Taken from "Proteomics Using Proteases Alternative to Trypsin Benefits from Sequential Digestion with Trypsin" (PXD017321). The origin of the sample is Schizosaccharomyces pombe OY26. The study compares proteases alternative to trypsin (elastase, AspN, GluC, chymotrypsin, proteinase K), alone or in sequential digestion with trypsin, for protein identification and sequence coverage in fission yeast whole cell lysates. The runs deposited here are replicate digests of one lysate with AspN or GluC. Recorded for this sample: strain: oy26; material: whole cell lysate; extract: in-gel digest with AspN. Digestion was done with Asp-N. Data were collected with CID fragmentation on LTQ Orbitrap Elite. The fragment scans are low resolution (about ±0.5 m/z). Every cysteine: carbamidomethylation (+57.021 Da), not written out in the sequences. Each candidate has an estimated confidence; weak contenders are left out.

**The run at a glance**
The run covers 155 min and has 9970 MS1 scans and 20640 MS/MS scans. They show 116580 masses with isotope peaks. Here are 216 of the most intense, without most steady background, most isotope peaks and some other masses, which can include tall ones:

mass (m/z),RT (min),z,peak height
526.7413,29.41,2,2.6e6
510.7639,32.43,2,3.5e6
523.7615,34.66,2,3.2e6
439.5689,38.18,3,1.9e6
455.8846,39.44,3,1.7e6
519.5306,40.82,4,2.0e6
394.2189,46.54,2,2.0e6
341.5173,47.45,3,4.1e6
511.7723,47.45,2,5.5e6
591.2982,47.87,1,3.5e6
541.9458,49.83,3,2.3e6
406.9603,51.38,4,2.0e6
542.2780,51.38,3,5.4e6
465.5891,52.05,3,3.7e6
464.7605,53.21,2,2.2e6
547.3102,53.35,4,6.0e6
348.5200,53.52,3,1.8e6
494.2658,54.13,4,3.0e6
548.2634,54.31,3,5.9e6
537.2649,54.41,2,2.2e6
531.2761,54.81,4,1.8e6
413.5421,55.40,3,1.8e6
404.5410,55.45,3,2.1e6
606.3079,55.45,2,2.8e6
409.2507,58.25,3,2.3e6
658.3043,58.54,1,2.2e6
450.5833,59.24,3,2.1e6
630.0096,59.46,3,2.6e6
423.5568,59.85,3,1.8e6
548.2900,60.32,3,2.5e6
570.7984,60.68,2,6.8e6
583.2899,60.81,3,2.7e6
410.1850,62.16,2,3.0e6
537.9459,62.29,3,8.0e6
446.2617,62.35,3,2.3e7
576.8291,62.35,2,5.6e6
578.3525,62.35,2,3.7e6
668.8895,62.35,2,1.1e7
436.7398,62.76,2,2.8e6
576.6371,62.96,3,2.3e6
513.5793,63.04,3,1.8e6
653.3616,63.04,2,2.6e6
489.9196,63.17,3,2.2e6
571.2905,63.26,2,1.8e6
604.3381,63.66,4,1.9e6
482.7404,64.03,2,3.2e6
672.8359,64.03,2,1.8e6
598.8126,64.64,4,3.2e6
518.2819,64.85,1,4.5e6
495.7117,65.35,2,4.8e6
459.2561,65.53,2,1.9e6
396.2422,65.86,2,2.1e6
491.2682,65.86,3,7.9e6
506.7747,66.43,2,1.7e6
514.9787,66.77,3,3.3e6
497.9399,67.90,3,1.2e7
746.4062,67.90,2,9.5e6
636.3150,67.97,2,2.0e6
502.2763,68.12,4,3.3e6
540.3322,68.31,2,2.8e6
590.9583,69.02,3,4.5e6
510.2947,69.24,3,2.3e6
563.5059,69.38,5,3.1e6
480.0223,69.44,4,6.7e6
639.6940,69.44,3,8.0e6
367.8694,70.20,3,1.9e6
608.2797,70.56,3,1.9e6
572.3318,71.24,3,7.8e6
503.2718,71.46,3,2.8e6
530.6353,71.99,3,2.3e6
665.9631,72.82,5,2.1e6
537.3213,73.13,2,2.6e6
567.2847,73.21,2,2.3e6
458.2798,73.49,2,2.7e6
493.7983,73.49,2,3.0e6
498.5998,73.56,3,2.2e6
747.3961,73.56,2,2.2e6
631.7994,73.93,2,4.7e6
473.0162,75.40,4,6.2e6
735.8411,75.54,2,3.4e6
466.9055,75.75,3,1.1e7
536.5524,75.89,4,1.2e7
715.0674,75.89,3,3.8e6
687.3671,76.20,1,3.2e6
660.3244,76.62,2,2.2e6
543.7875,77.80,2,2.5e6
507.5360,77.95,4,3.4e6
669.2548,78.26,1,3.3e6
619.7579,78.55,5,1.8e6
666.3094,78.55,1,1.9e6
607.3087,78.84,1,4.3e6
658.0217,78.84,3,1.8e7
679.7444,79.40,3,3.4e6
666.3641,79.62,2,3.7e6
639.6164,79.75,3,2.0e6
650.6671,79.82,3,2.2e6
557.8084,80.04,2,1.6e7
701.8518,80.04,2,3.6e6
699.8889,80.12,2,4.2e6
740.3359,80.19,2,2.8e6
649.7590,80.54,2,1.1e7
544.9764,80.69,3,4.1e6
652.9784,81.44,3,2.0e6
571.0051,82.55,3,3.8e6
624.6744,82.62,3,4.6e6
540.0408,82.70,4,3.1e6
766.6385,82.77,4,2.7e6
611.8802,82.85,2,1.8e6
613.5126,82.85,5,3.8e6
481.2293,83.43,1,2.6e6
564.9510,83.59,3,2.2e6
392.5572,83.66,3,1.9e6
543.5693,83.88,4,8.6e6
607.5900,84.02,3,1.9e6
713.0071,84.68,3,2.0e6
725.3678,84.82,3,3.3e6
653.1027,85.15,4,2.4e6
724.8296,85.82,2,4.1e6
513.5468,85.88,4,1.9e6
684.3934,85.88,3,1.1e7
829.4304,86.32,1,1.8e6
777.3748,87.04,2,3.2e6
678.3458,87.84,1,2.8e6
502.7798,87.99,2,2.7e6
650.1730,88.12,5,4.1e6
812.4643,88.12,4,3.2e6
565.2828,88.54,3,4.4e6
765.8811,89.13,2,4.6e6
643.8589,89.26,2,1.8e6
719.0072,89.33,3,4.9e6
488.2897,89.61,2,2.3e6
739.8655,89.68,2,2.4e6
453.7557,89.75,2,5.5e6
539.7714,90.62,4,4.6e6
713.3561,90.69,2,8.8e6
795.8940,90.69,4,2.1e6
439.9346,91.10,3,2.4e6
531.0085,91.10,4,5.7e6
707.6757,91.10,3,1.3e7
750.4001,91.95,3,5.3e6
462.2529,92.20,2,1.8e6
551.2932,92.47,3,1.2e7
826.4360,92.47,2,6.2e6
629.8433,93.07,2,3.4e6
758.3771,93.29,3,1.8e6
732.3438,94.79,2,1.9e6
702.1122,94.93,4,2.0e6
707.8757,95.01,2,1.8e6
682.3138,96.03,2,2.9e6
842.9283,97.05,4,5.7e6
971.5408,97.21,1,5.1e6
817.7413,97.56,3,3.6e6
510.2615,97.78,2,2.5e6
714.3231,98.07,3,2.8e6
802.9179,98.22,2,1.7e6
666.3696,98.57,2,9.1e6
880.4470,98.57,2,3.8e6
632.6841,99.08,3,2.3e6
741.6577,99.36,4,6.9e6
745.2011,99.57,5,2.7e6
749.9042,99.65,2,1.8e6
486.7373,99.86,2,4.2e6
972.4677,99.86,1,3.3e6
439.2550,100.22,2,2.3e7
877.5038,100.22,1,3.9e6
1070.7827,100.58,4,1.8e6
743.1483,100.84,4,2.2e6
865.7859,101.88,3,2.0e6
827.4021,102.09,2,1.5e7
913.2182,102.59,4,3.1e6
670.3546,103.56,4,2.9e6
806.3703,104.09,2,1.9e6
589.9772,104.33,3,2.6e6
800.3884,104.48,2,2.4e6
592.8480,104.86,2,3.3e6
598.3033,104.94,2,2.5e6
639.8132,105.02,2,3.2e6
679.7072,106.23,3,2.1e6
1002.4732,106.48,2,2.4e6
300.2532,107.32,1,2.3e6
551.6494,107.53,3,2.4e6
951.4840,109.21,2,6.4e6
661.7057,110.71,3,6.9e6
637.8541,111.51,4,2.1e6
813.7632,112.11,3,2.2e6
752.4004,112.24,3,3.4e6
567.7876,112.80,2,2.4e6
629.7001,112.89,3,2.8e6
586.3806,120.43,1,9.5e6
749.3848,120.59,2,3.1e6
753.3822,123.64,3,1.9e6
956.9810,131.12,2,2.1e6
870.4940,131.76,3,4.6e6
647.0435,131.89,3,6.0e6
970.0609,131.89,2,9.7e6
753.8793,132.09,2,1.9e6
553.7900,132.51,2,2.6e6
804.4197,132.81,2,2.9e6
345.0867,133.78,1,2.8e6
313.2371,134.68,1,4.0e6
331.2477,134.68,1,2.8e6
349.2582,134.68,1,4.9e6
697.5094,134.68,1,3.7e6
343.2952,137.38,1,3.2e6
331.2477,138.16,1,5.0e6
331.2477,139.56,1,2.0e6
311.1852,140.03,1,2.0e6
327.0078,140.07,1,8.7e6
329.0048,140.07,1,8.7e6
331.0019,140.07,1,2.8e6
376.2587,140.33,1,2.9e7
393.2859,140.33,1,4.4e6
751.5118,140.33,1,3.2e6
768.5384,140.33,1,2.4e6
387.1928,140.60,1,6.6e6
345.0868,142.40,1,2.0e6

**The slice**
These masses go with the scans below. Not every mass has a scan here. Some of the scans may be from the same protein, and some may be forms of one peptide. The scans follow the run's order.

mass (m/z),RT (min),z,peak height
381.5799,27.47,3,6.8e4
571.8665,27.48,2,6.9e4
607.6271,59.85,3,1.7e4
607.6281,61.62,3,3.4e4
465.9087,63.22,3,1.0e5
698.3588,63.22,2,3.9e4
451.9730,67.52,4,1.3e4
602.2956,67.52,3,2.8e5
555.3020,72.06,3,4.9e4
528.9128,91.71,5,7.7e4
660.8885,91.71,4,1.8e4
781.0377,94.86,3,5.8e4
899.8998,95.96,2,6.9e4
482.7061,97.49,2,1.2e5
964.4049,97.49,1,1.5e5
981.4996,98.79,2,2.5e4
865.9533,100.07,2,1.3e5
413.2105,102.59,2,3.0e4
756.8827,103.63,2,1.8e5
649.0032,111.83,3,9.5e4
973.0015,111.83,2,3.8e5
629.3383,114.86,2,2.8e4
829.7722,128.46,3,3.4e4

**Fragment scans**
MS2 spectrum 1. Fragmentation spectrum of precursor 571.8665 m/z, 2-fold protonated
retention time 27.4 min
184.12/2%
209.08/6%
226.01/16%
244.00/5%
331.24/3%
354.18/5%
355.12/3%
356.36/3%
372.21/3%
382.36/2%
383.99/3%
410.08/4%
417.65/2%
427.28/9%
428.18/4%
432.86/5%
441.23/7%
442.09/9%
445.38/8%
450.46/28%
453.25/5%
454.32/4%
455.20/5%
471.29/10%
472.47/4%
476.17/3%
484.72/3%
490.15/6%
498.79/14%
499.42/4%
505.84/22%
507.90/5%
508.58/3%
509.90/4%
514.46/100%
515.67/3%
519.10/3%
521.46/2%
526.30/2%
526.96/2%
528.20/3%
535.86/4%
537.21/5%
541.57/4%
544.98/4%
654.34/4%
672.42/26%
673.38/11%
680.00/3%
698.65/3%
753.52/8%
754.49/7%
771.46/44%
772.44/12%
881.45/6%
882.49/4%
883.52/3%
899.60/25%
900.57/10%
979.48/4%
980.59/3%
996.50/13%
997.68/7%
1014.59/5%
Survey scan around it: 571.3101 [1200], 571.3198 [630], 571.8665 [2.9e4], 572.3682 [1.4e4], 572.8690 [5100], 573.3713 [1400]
What each peak is: 331.24 y3 +ALK, 445.38 y4 +N, 672.42 y6 +VK, 771.46 y7 +V, 899.60 y8 +K, 450.46 y8++, 514.46 y9++ +K, 372.21 b3 +DKK, 471.29 b4 +V, 996.50 b9, 498.79 b9++, 427.28 y4-H2O, 753.52 y7-H2O, 226.01 b2-H2O, 354.18 b3-H2O, 453.25 b4-H2O, 979.48 b9-NH3, 472.47 b4 iso1, 673.38 y6 iso1, 772.44 y7 iso1, 900.57 y8 iso1, 980.59 b9-NH3 iso1, 997.68 b9 iso1
Shortlist:
#1 DKKVVKNALK (secure)

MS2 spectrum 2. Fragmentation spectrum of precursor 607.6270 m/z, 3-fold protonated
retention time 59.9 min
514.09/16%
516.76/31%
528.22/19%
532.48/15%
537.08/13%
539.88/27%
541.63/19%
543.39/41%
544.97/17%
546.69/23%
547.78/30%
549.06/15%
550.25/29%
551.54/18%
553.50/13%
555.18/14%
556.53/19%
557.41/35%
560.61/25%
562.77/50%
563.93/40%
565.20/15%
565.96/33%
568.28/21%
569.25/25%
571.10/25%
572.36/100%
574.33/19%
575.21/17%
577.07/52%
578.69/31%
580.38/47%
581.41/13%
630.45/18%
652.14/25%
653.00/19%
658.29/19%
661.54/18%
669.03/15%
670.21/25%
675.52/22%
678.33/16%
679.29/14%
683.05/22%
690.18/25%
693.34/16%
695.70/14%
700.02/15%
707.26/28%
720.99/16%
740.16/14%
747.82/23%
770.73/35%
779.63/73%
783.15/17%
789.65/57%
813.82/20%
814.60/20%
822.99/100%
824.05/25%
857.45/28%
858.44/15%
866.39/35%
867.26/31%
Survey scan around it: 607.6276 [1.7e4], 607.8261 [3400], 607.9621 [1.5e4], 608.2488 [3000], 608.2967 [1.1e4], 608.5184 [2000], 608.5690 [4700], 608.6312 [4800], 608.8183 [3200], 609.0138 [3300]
What each peak is: 789.65 y14++, 779.63 b13++, 822.99 b14++ +S, 866.39 b15++ or b7-H2O
Shortlist:
#1 DKFAKM(ox)FIERGSMSSA (favoured)
#2 DKFAKMFIERGSM(ox)SSA (outside chance)

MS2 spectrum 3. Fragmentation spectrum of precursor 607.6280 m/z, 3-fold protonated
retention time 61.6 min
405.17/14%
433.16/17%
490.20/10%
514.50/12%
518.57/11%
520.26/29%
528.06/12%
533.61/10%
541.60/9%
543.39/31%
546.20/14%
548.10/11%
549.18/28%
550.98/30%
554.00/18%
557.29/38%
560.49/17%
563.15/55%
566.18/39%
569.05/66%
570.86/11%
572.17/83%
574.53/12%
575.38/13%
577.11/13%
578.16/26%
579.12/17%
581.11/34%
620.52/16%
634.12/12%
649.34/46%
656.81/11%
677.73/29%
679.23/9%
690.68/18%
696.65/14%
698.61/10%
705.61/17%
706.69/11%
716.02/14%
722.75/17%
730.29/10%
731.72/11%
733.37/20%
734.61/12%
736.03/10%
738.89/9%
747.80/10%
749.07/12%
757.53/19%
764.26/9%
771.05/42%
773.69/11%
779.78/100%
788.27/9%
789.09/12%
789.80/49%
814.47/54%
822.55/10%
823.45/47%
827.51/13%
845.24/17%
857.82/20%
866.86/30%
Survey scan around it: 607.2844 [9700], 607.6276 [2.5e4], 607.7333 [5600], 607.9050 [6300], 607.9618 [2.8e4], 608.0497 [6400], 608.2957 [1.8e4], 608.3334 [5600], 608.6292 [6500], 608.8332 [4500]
What each peak is: 550.98 y10++, 716.02 y13++ +AKM, 789.80 y14++ +F, 634.12 b10++, 779.78 b13++ +GSM(ox), 866.86 b15++ +SS
Shortlist:
#1 DKFAKMFIERGSM(ox)SSA (favoured)
#2 DKFAKM(ox)FIERGSMSSA (outside chance)

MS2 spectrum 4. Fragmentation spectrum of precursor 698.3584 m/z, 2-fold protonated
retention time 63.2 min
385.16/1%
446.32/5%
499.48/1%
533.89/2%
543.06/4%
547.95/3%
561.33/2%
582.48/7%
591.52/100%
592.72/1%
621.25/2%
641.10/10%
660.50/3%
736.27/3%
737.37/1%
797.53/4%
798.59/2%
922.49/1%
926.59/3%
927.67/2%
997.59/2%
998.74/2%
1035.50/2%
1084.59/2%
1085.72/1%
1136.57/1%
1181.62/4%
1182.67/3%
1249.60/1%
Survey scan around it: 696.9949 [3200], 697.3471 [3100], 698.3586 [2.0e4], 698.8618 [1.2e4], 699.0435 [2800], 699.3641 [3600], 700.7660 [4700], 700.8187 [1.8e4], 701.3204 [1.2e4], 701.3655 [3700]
What each peak is: 446.32 y4, 561.33 y5 +D, 660.50 y6 +V, 797.53 y7 +H, 926.59 y8 +E, 997.59 y9 +A, 543.06 y10++ +S, 1181.62 y11 +P, 591.52 y11++, 641.10 y12++ +V, 736.27 b7, 1136.57 b11, 1249.60 b12 +L, 533.89 y10-H2O++, 582.48 y11-H2O++, 737.37 b7 iso1, 798.59 y7 iso1, 998.74 y9 iso1, 1182.67 y11 iso1
Shortlist:
#1 DVPSAEHVDSVLK (secure)

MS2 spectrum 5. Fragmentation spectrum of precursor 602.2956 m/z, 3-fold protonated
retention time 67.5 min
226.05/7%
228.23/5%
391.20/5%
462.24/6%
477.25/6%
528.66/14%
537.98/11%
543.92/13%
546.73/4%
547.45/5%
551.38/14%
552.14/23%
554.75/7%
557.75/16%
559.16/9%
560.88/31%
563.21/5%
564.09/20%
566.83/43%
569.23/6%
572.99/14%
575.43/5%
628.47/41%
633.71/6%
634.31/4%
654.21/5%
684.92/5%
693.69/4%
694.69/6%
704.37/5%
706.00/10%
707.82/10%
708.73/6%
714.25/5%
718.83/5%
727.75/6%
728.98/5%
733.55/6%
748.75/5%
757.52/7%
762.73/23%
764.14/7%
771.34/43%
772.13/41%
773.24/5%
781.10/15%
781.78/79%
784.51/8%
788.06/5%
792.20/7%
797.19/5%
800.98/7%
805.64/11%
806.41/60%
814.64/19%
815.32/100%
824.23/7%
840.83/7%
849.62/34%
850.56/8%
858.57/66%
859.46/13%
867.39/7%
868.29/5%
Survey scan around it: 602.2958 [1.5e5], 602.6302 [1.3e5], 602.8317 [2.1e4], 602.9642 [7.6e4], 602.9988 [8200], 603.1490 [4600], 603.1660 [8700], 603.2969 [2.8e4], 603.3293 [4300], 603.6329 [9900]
What each peak is: 824.23 y8, 707.82 y13++, 781.78 y14++ +F, 564.09 y15+++ +K, 391.20 b3 +DKF, 462.24 b4 +A, 706.00 b12++, 771.34 b13++ +M, 815.32 b14++ +S, 543.92 b14+++, 858.57 b15++ +S, 572.99 b15+++, 704.37 b6-NH3, 849.62 b15-H2O++
Shortlist:
#1 DKFAKMFIERGSMSSA (secure)

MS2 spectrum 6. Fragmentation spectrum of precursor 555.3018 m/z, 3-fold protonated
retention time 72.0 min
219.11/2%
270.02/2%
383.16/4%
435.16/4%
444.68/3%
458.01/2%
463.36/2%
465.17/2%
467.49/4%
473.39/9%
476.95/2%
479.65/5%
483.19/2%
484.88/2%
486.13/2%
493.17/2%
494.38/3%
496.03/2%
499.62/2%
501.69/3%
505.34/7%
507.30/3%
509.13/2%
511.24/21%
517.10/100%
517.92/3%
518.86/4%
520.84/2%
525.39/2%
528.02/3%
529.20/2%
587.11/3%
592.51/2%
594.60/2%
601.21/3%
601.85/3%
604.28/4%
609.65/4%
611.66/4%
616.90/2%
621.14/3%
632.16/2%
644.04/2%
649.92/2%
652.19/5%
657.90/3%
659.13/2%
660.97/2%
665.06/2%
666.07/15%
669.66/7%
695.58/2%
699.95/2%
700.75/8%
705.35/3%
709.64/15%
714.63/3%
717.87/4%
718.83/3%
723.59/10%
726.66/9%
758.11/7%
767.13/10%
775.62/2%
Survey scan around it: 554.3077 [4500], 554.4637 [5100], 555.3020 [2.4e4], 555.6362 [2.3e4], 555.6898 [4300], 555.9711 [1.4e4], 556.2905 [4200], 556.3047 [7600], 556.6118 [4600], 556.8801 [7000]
What each peak is: 463.36 y4, 726.66 y12++, 517.10 y13+++ +P, 723.59 b12++, 767.13 b13++ +S
Shortlist:
#1 DPNTRKFSRVPFSL (secure)

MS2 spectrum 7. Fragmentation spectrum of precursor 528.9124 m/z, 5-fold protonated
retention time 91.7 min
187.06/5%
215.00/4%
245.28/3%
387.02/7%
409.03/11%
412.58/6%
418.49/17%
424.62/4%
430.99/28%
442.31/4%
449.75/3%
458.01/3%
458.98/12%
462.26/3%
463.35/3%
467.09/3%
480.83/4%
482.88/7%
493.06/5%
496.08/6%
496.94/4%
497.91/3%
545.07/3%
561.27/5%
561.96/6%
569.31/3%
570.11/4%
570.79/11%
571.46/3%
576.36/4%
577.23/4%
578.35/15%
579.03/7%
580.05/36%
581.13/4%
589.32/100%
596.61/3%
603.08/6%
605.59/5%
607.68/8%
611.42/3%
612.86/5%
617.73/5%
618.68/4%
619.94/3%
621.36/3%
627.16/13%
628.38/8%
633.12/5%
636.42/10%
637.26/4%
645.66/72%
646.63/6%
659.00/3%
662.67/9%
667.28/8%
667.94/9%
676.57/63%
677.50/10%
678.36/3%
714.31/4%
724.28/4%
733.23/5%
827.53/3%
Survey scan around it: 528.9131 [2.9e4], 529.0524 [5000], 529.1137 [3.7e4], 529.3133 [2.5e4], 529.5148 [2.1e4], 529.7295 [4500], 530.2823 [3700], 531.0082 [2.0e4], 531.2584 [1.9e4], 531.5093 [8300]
What each peak is: 245.28 y2 +LI, 611.42 y5 +HTK, 589.32 y10++, 645.66 y11++ +L, 215.00 b2 +DV, 714.31 b6, 827.53 b7 +L, 578.35 b10++ +KSI, 627.16 b11++ +P, 418.49 b11+++, 676.57 b12++ +V, 636.42 y11-H2O++, 430.99 y11+++ or y7++
Shortlist:
#1 DVEKLELKSIPVLESVHLHTKLI (secure)

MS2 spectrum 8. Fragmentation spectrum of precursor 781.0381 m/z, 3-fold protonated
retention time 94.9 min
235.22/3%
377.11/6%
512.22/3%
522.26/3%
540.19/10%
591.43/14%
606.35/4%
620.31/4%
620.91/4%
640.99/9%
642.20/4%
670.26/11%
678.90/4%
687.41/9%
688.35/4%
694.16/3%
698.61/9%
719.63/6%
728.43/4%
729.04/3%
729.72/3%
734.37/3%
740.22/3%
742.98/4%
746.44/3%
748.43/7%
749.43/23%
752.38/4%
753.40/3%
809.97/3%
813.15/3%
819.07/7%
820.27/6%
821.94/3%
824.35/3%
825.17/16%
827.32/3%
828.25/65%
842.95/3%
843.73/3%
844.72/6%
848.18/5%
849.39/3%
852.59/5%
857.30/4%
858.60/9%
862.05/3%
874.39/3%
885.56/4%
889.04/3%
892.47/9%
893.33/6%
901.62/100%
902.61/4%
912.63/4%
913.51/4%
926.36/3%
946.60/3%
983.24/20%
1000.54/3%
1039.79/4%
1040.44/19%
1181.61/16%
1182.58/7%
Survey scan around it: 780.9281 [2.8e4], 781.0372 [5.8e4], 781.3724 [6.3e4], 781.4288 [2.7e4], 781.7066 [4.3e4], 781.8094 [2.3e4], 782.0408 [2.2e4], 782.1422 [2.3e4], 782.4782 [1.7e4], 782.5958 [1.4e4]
Compared with scan 4, the neutral mass is about 945.39 Da heavier. Recurring here: scan 4's y8, y11, y11++ and y12++.
What each peak is: 926.36 y8, 1181.61 y11 +PSA, 591.43 y11++, 640.99 y12++ +V, 698.61 y13++ +D, 828.25 y16++ +SAT, 901.62 y17++ +F, 1040.44 y19++ +NY, 377.11 b3 +DFN, 540.19 b4 +Y, 687.41 b5 +F, 892.47 y17-H2O++, 670.26 b5-NH3, 827.32 b7-H2O, 983.24 y18++ or b18-H2O++, 688.35 b5 iso1, 1182.58 y11 iso1
Shortlist:
#1 DFNYFSATDVPSAEHVDSVLK (probable)

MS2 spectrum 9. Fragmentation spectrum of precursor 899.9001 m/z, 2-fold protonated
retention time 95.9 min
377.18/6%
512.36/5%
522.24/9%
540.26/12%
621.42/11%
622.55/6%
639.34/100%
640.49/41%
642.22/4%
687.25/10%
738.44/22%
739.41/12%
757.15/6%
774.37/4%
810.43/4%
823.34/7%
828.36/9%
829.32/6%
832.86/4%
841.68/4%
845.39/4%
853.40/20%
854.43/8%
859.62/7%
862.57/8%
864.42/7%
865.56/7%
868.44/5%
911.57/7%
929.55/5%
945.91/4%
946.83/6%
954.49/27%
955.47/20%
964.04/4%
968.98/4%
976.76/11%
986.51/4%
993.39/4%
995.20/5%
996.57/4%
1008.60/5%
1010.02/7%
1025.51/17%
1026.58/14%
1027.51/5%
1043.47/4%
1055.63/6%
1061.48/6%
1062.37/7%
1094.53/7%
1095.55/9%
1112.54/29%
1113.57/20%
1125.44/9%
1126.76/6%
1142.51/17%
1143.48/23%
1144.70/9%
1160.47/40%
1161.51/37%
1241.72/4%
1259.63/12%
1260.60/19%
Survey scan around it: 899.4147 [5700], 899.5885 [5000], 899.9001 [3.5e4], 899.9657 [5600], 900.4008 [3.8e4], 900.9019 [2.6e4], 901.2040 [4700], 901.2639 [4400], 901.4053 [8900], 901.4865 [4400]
Relative to scan 8, this peptide measures about 542.31 Da lighter. Shared peaks include that scan's b3, b4 and b5. Shifted by that mass: scan 8's y11 to 639.34 (y6 here).
What each peak is: 639.34 y6, 738.44 y7 +V, 853.40 y8 +D, 954.49 y9 +T, 1025.51 y10 +A, 1112.54 y11 +S, 1259.63 y12 +F, 377.18 b3 +DFN, 540.26 b4 +Y, 687.25 b5 +F, 774.37 b6 +S, 845.39 b7 +A, 1061.48 b9 +TD, 1160.47 b10 +V, 1094.53 y11-H2O, 522.24 b4-H2O, 828.36 b7-NH3, 1043.47 b9-H2O, 1142.51 b10-H2O, 1143.48 b10-NH3, 512.36 a4, 621.42 y12-H2O++ or y6-H2O, 640.49 y6 iso1, 739.41 y7 iso1, 829.32 b7-NH3 iso1, 854.43 y8 iso1, 955.47 y9 iso1, 1026.58 y10 iso1, 1113.57 y11 iso1, 1161.51 b10 iso1
Shortlist:
#1 DFNYFSATDVPSAEHV (secure)

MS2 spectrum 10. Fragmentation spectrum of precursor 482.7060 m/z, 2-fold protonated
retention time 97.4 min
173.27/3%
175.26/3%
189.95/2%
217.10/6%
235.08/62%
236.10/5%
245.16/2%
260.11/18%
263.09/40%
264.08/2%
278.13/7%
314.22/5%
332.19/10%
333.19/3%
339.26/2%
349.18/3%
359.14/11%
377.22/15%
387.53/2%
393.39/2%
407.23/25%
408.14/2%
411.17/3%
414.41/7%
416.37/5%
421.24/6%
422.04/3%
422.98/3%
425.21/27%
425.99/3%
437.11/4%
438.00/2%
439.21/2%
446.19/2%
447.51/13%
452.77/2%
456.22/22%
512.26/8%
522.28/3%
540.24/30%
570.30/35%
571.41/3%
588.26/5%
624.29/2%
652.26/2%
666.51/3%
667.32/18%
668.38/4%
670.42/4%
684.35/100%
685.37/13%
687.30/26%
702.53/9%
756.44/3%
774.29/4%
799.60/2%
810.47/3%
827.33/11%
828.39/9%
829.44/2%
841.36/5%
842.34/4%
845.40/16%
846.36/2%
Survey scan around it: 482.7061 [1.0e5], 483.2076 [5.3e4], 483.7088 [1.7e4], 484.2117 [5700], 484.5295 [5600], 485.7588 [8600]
Against scan 9, the neutral mass is about 834.39 Da lighter. Shared peaks include that scan's b3, b4, b5, b6 and b7. Shifted by that mass: that scan's y11 to 278.13 (y3 here), y12 to 425.21 (y4 here).
What each peak is: 278.13 y3 +SAT, 425.21 y4 +F, 588.26 y5 +Y, 702.53 y6 +N, 263.09 b2 +DF, 377.22 b3 +N, 540.24 b4 +Y, 687.30 b5 +F, 774.29 b6 +S, 845.40 b7 +A, 260.11 y3-H2O, 407.23 y4-H2O, 570.30 y5-H2O, 684.35 y6-H2O, 245.16 b2-H2O, 359.14 b3-H2O, 522.28 b4-H2O, 827.33 b7-H2O, 235.08 a2, 349.18 a3, 512.26 a4, 408.14 y4-H2O iso1, 571.41 y5-H2O iso1, 685.37 y6-H2O iso1, 846.36 b7 iso1
Shortlist:
#1 DFNYFSAT (secure)

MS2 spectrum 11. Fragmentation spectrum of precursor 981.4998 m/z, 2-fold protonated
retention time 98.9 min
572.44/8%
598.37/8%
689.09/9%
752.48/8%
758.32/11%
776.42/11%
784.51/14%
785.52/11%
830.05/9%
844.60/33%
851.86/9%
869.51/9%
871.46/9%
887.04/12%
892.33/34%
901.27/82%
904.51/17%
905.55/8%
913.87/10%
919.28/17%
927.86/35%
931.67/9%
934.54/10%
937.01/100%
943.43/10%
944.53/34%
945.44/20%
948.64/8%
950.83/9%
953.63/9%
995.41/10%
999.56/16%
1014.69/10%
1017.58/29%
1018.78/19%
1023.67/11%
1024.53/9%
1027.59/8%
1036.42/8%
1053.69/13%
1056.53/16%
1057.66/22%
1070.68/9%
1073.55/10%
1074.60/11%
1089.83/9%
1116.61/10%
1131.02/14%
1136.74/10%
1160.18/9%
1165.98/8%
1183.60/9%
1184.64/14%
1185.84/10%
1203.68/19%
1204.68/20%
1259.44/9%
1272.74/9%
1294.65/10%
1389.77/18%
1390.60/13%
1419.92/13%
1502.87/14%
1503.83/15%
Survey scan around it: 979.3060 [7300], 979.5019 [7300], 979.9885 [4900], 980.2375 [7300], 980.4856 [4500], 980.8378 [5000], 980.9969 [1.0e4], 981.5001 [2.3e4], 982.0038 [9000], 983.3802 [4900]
What each peak is: 572.44 y6, 944.53 y10, 1057.66 y11 +L, 1272.74 y13 +SK, 1419.92 y14 +M(ox), 776.42 b7, 904.51 b8 +K, 1017.58 b9 +L, 1074.60 b10 +G, 1203.68 b11 +E, 1389.77 b13 +GE, 1502.87 b14 +L, 844.60 b16++ +GQ, 901.27 b17++ +L, 869.51 y9-H2O, 999.56 b9-H2O, 905.55 b8 iso1, 945.44 y10 iso1, 1018.78 b9 iso1, 1390.60 b13 iso1, 1503.83 b14 iso1
Shortlist:
#1 DVDVIM(ox)SKLGEGELGQLAA picked at isotope +1 (secure)

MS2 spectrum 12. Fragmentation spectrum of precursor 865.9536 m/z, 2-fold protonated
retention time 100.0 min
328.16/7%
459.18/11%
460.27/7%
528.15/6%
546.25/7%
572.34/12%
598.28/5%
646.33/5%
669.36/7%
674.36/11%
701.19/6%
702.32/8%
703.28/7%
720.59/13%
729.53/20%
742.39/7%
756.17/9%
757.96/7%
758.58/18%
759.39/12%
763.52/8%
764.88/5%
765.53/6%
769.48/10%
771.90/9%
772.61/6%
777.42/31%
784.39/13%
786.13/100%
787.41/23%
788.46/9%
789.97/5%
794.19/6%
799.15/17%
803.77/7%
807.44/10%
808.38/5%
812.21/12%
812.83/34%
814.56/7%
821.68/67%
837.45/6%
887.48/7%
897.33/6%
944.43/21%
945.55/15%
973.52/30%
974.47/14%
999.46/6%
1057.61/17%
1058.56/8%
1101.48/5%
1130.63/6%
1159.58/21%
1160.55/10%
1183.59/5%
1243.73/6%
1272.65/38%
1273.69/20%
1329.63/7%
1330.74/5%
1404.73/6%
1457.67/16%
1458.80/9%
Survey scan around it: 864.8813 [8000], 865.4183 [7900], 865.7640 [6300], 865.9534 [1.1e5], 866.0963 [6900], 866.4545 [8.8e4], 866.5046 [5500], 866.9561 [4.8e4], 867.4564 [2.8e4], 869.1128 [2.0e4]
What each peak is: 572.34 y6, 887.48 y9 +EGE, 944.43 y10 +G, 1057.61 y11 +L, 1272.65 y13 +SK, 702.32 y14++ +M, 328.16 b3 +DVI, 546.25 b5 +MS, 674.36 b6 +K, 787.41 b7 +L, 973.52 b9 +GE, 1159.58 b11 +GE, 1329.63 b13 +LG, 1457.67 b14 +Q, 729.53 b14++, 786.13 b15++ +L, 821.68 b16++ +A, 528.15 b5-H2O, 769.48 b7-H2O, 646.33 a6, 459.18 b4 or y5, 788.46 b7 iso1, 945.55 y10 iso1, 974.47 b9 iso1, 1058.56 y11 iso1, 1160.55 b11 iso1, 1273.69 y13 iso1, 1330.74 b13 iso1, 1458.80 b14 iso1
Shortlist:
#1 DVIMSKLGEGELGQLAA (secure)

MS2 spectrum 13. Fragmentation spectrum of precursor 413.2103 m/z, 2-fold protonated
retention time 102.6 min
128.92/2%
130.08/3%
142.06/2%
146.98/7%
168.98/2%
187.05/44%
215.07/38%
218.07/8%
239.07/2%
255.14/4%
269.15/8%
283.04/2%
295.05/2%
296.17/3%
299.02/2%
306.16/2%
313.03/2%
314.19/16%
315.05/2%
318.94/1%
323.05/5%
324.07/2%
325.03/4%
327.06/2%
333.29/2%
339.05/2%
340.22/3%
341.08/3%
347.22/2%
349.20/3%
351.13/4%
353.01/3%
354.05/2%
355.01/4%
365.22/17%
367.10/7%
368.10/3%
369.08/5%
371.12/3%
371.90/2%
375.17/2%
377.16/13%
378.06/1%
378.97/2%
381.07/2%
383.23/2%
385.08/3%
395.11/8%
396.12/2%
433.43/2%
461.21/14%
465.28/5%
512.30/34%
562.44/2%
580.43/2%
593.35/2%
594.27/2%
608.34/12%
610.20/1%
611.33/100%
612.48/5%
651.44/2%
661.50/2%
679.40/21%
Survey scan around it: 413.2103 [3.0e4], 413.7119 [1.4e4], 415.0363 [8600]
What each peak is: 218.07 y2 +AQ, 365.22 y3 +F, 512.30 y4 +F, 611.33 y5 +V, 215.07 b2 +DV, 314.19 b3 +V, 461.21 b4 +F, 608.34 b5 +F, 679.40 b6 +A, 130.08 y1-NH3, 347.22 y3-H2O, 296.17 b3-H2O, 187.05 a2, 612.48 y5 iso1
Shortlist:
#1 DVVFFAQ (secure)

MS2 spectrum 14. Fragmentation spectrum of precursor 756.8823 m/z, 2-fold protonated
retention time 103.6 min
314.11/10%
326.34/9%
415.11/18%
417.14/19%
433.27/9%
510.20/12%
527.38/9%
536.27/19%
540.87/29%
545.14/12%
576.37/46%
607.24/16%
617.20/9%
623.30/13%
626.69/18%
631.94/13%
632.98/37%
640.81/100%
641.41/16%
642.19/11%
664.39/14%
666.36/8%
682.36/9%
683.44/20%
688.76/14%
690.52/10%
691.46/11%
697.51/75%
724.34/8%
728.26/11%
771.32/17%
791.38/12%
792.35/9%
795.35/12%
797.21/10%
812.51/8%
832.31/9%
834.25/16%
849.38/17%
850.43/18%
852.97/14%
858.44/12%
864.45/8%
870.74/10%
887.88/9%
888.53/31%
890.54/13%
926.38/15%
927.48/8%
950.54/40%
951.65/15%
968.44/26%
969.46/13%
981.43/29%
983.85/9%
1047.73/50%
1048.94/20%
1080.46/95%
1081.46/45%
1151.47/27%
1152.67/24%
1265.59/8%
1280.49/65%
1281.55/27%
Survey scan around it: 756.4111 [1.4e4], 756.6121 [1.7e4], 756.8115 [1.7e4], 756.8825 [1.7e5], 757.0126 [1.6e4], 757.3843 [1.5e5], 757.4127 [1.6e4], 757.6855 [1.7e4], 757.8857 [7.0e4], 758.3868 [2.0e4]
What each peak is: 433.27 y4, 968.44 y9, 417.14 b3 +DDW, 545.14 b4 +K, 642.19 b5 +P, 771.32 b6 +E, 981.43 b8 +PL, 1080.46 b9 +V, 1151.47 b10 +A, 576.37 b10++, 1280.49 b11 +E, 640.81 b11++, 697.51 b12++ +L, 415.11 y4-H2O, 724.34 y7-H2O, 1265.59 y11-NH3, 632.98 y11-H2O++, 969.46 y9 iso1, 1081.46 b9 iso1, 1281.55 b11 iso1
Shortlist:
#1 DDWKPEPLVAELT (secure)

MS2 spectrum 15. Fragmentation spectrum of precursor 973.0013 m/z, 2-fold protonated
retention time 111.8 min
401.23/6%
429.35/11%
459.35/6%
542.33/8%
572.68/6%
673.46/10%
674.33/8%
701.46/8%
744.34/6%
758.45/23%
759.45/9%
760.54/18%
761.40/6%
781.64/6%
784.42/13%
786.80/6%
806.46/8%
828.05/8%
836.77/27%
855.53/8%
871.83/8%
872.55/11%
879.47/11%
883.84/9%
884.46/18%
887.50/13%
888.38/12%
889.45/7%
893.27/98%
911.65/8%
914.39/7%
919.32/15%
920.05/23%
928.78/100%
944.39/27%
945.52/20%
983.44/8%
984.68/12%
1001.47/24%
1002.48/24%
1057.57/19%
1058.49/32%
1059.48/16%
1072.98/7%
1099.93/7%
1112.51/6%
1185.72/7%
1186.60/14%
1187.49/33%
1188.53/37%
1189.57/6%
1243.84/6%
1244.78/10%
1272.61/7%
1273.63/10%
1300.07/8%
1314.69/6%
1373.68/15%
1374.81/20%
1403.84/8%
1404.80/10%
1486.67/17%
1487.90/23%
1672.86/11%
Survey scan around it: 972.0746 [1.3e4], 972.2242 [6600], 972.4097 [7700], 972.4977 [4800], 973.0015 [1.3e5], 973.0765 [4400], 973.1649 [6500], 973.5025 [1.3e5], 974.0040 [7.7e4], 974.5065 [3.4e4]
Compared with scan 12, this peptide measures about 214.10 Da heavier. The peaks in common include that scan's y9, y10, y11 and y13. Moved by the same mass: scan 12's b3 to 542.33 (b5 here), b5 to 760.54 (b7 here), b7 to 1001.47 (b9 here), b9 to 1187.49 (b11 here), b11 to 1373.68 (b13 here).
What each peak is: 459.35 y5, 701.46 y7 +EL, 758.45 y8 +G, 887.50 y9 +E, 944.39 y10 +G, 1057.57 y11 +L, 1185.72 y12 +K, 1272.61 y13 +S, 1403.84 y14 +M, 429.35 b4, 542.33 b5 +I, 673.46 b6 +M, 760.54 b7 +S, 1001.47 b9 +KL, 1058.49 b10 +G, 1187.49 b11 +E, 1244.78 b12 +G, 1373.68 b13 +E, 1486.67 b14 +L, 893.27 b17++ +GQL, 928.78 b18++ +A, 983.44 b9-H2O, 401.23 a4, 759.45 y8 iso1, 761.40 b7 iso1, 945.52 y10 iso1, 1059.48 b10 iso1
Shortlist:
#1 DVDVIMSKLGEGELGQLAA (secure)

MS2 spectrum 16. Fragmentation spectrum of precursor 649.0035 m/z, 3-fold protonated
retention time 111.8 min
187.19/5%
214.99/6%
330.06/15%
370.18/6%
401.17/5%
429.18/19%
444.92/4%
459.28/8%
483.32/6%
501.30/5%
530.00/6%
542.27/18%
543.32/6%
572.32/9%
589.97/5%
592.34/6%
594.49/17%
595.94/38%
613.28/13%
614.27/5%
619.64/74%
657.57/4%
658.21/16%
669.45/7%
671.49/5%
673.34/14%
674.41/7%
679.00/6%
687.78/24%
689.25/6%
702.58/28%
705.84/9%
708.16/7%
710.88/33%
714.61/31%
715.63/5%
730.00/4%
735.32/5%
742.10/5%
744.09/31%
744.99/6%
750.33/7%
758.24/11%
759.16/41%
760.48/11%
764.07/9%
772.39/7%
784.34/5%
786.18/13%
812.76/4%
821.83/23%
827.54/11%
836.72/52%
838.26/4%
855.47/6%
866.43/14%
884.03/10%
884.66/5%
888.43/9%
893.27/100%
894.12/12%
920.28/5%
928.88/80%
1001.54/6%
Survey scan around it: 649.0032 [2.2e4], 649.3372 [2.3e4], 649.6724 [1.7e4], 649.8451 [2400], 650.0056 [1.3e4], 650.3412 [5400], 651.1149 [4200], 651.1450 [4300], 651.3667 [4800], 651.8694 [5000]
The same neutral mass as scan 15, at another charge and at about the same time. Shared peaks include that scan's b5, b6, b7, b9, b17++, b18++, y5 and y8.
What each peak is: 459.28 y5, 572.32 y6 +L, 758.24 y8 +GE, 702.58 y14++, 759.16 y15++ +I, 866.43 y17++ +DV, 214.99 b2 +DV, 330.06 b3 +D, 429.18 b4 +V, 542.27 b5 +I, 673.34 b6 +M, 760.48 b7 +S, 888.43 b8 +K, 1001.54 b9 +L, 501.30 b9++, 530.00 b10++ +G, 594.49 b11++ +E, 687.78 b13++ +GE, 744.09 b14++ +L, 772.39 b15++ +G, 836.72 b16++ +Q, 893.27 b17++ +L, 928.88 b18++ +A, 827.54 b16-H2O++, 884.03 b17-H2O++, 401.17 a4, 543.32 b5 iso1, 674.41 b6 iso1
Shortlist:
#1 DVDVIMSKLGEGELGQLAA (secure)

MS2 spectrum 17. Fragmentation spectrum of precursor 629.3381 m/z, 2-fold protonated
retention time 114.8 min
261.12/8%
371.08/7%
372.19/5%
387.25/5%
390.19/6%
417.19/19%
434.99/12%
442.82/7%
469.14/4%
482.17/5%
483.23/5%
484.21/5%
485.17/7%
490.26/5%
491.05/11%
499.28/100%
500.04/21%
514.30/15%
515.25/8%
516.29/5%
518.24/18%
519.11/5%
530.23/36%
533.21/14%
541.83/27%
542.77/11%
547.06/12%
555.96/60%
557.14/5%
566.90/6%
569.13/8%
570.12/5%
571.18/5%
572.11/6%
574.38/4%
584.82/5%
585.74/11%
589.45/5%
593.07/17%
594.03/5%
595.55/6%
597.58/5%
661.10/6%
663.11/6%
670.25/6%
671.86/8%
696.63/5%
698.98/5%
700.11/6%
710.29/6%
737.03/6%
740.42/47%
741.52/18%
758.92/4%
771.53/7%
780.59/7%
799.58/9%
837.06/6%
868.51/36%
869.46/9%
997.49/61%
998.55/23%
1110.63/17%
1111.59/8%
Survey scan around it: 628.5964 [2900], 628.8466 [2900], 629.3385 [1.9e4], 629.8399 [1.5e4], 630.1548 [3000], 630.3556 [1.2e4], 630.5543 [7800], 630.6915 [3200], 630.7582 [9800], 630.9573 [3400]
What each peak is: 261.12 y2 +LE, 390.19 y3 +E, 518.24 y4 +Q, 514.30 b4, 740.42 b6 +IL, 868.51 b7 +Q, 434.99 b7++, 997.49 b8 +E, 499.28 b8++, 1110.63 b9 +L, 555.96 b9++, 519.11 y4 iso1, 741.52 b6 iso1, 869.46 b7 iso1, 998.55 b8 iso1, 1111.59 b9 iso1
Shortlist:
#1 DLERILQELE (secure)

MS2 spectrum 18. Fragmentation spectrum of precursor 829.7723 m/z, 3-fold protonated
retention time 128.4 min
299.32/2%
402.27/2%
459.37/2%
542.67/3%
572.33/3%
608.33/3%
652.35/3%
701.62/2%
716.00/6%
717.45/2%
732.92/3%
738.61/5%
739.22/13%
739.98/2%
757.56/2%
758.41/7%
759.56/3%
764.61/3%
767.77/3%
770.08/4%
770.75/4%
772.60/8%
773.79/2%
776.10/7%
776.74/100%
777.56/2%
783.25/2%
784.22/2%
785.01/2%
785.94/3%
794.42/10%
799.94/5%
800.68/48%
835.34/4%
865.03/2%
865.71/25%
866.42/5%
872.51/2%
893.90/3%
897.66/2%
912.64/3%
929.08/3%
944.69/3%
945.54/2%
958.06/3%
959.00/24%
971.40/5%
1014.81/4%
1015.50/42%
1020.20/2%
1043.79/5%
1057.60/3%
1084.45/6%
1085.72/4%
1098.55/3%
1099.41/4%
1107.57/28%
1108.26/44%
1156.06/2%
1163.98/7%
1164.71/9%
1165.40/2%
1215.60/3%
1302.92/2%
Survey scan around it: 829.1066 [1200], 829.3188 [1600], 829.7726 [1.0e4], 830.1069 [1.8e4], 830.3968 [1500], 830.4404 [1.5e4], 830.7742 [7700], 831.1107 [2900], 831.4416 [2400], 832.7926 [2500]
Against scan 16, this peptide measures about 542.31 Da heavier. Recurring here: scan 16's y5, y6 and y8. Moved by the same mass, divided by the ion's charge: that scan's b3 to 872.51 (b8 here), b4 to 971.40 (b9 here), b5 to 1084.45 (b10 here), b6 to 1215.60 (b11 here), b9++ to 772.60 (b14++ here).
What each peak is: 459.37 y5, 572.33 y6 +L, 758.41 y8 +GE, 1057.60 y11 +LGE, 872.51 b8, 971.40 b9 +V, 1084.45 b10 +I, 1215.60 b11 +M, 608.33 b11++, 716.00 b13++ +SK, 772.60 b14++ +L, 800.68 b15++ +G, 893.90 b17++ +EG, 1015.50 b19++ +EL, 1107.57 b21++ +GQ, 1163.98 b22++ +L, 776.74 b22+++, 739.22 b7-H2O, 794.42 b23-H2O+++ or b23-NH3+++, 865.71 b16++ or y17++, 759.56 y8 iso1
Shortlist:
#1 DSVLKDVDVIMSKLGEGELGQLAA (secure)

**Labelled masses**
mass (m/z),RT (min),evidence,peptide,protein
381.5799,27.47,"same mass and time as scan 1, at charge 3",DKKVVKNALK,zuo1
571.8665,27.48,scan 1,DKKVVKNALK,zuo1
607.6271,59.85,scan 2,DKFAKM(ox)FIERGSMSSA (site uncertain),zuo1
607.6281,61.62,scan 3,DKFAKMFIERGSM(ox)SSA (site uncertain),zuo1
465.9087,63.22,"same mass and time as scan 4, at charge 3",DVPSAEHVDSVLK,zuo1
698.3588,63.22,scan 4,DVPSAEHVDSVLK,zuo1
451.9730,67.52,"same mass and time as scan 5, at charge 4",DKFAKMFIERGSMSSA,zuo1
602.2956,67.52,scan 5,DKFAKMFIERGSMSSA,zuo1
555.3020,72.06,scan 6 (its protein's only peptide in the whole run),DPNTRKFSRVPFSL,SPAPB17E12.14c (rests on one peptide)
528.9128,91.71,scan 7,DVEKLELKSIPVLESVHLHTKLI,lcb1
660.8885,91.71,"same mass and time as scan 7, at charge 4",DVEKLELKSIPVLESVHLHTKLI,lcb1
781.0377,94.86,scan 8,DFNYFSATDVPSAEHVDSVLK,zuo1
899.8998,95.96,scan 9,DFNYFSATDVPSAEHV,zuo1
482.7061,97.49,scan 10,DFNYFSAT,zuo1
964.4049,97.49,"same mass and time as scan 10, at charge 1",DFNYFSAT,zuo1
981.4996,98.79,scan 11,DVDVIM(ox)SKLGEGELGQLAA picked at isotope +1,zuo1
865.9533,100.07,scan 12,DVIMSKLGEGELGQLAA,zuo1
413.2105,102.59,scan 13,DVVFFAQ,zuo1
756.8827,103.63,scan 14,DDWKPEPLVAELT,lcb1
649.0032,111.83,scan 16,DVDVIMSKLGEGELGQLAA,zuo1
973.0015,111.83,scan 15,DVDVIMSKLGEGELGQLAA,zuo1
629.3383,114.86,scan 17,DLERILQELE,lcb1
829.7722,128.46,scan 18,DSVLKDVDVIMSKLGEGELGQLAA,zuo1

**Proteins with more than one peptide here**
- Scans 1, 2, 3, 4, 5, 8, 9, 10, 11, 12, 13, 15, 16 and 18: 10 peptides of Zuotin (zuo1, Q9Y7I8). These scans cover residues 353-402 and 420-442 of its 442 residues.
- Scans 7, 14 and 17: 3 peptides of Serine palmitoyltransferase 1 (lcb1, O59682). These scans cover residues 89-124 and 245-254 of its 509 residues.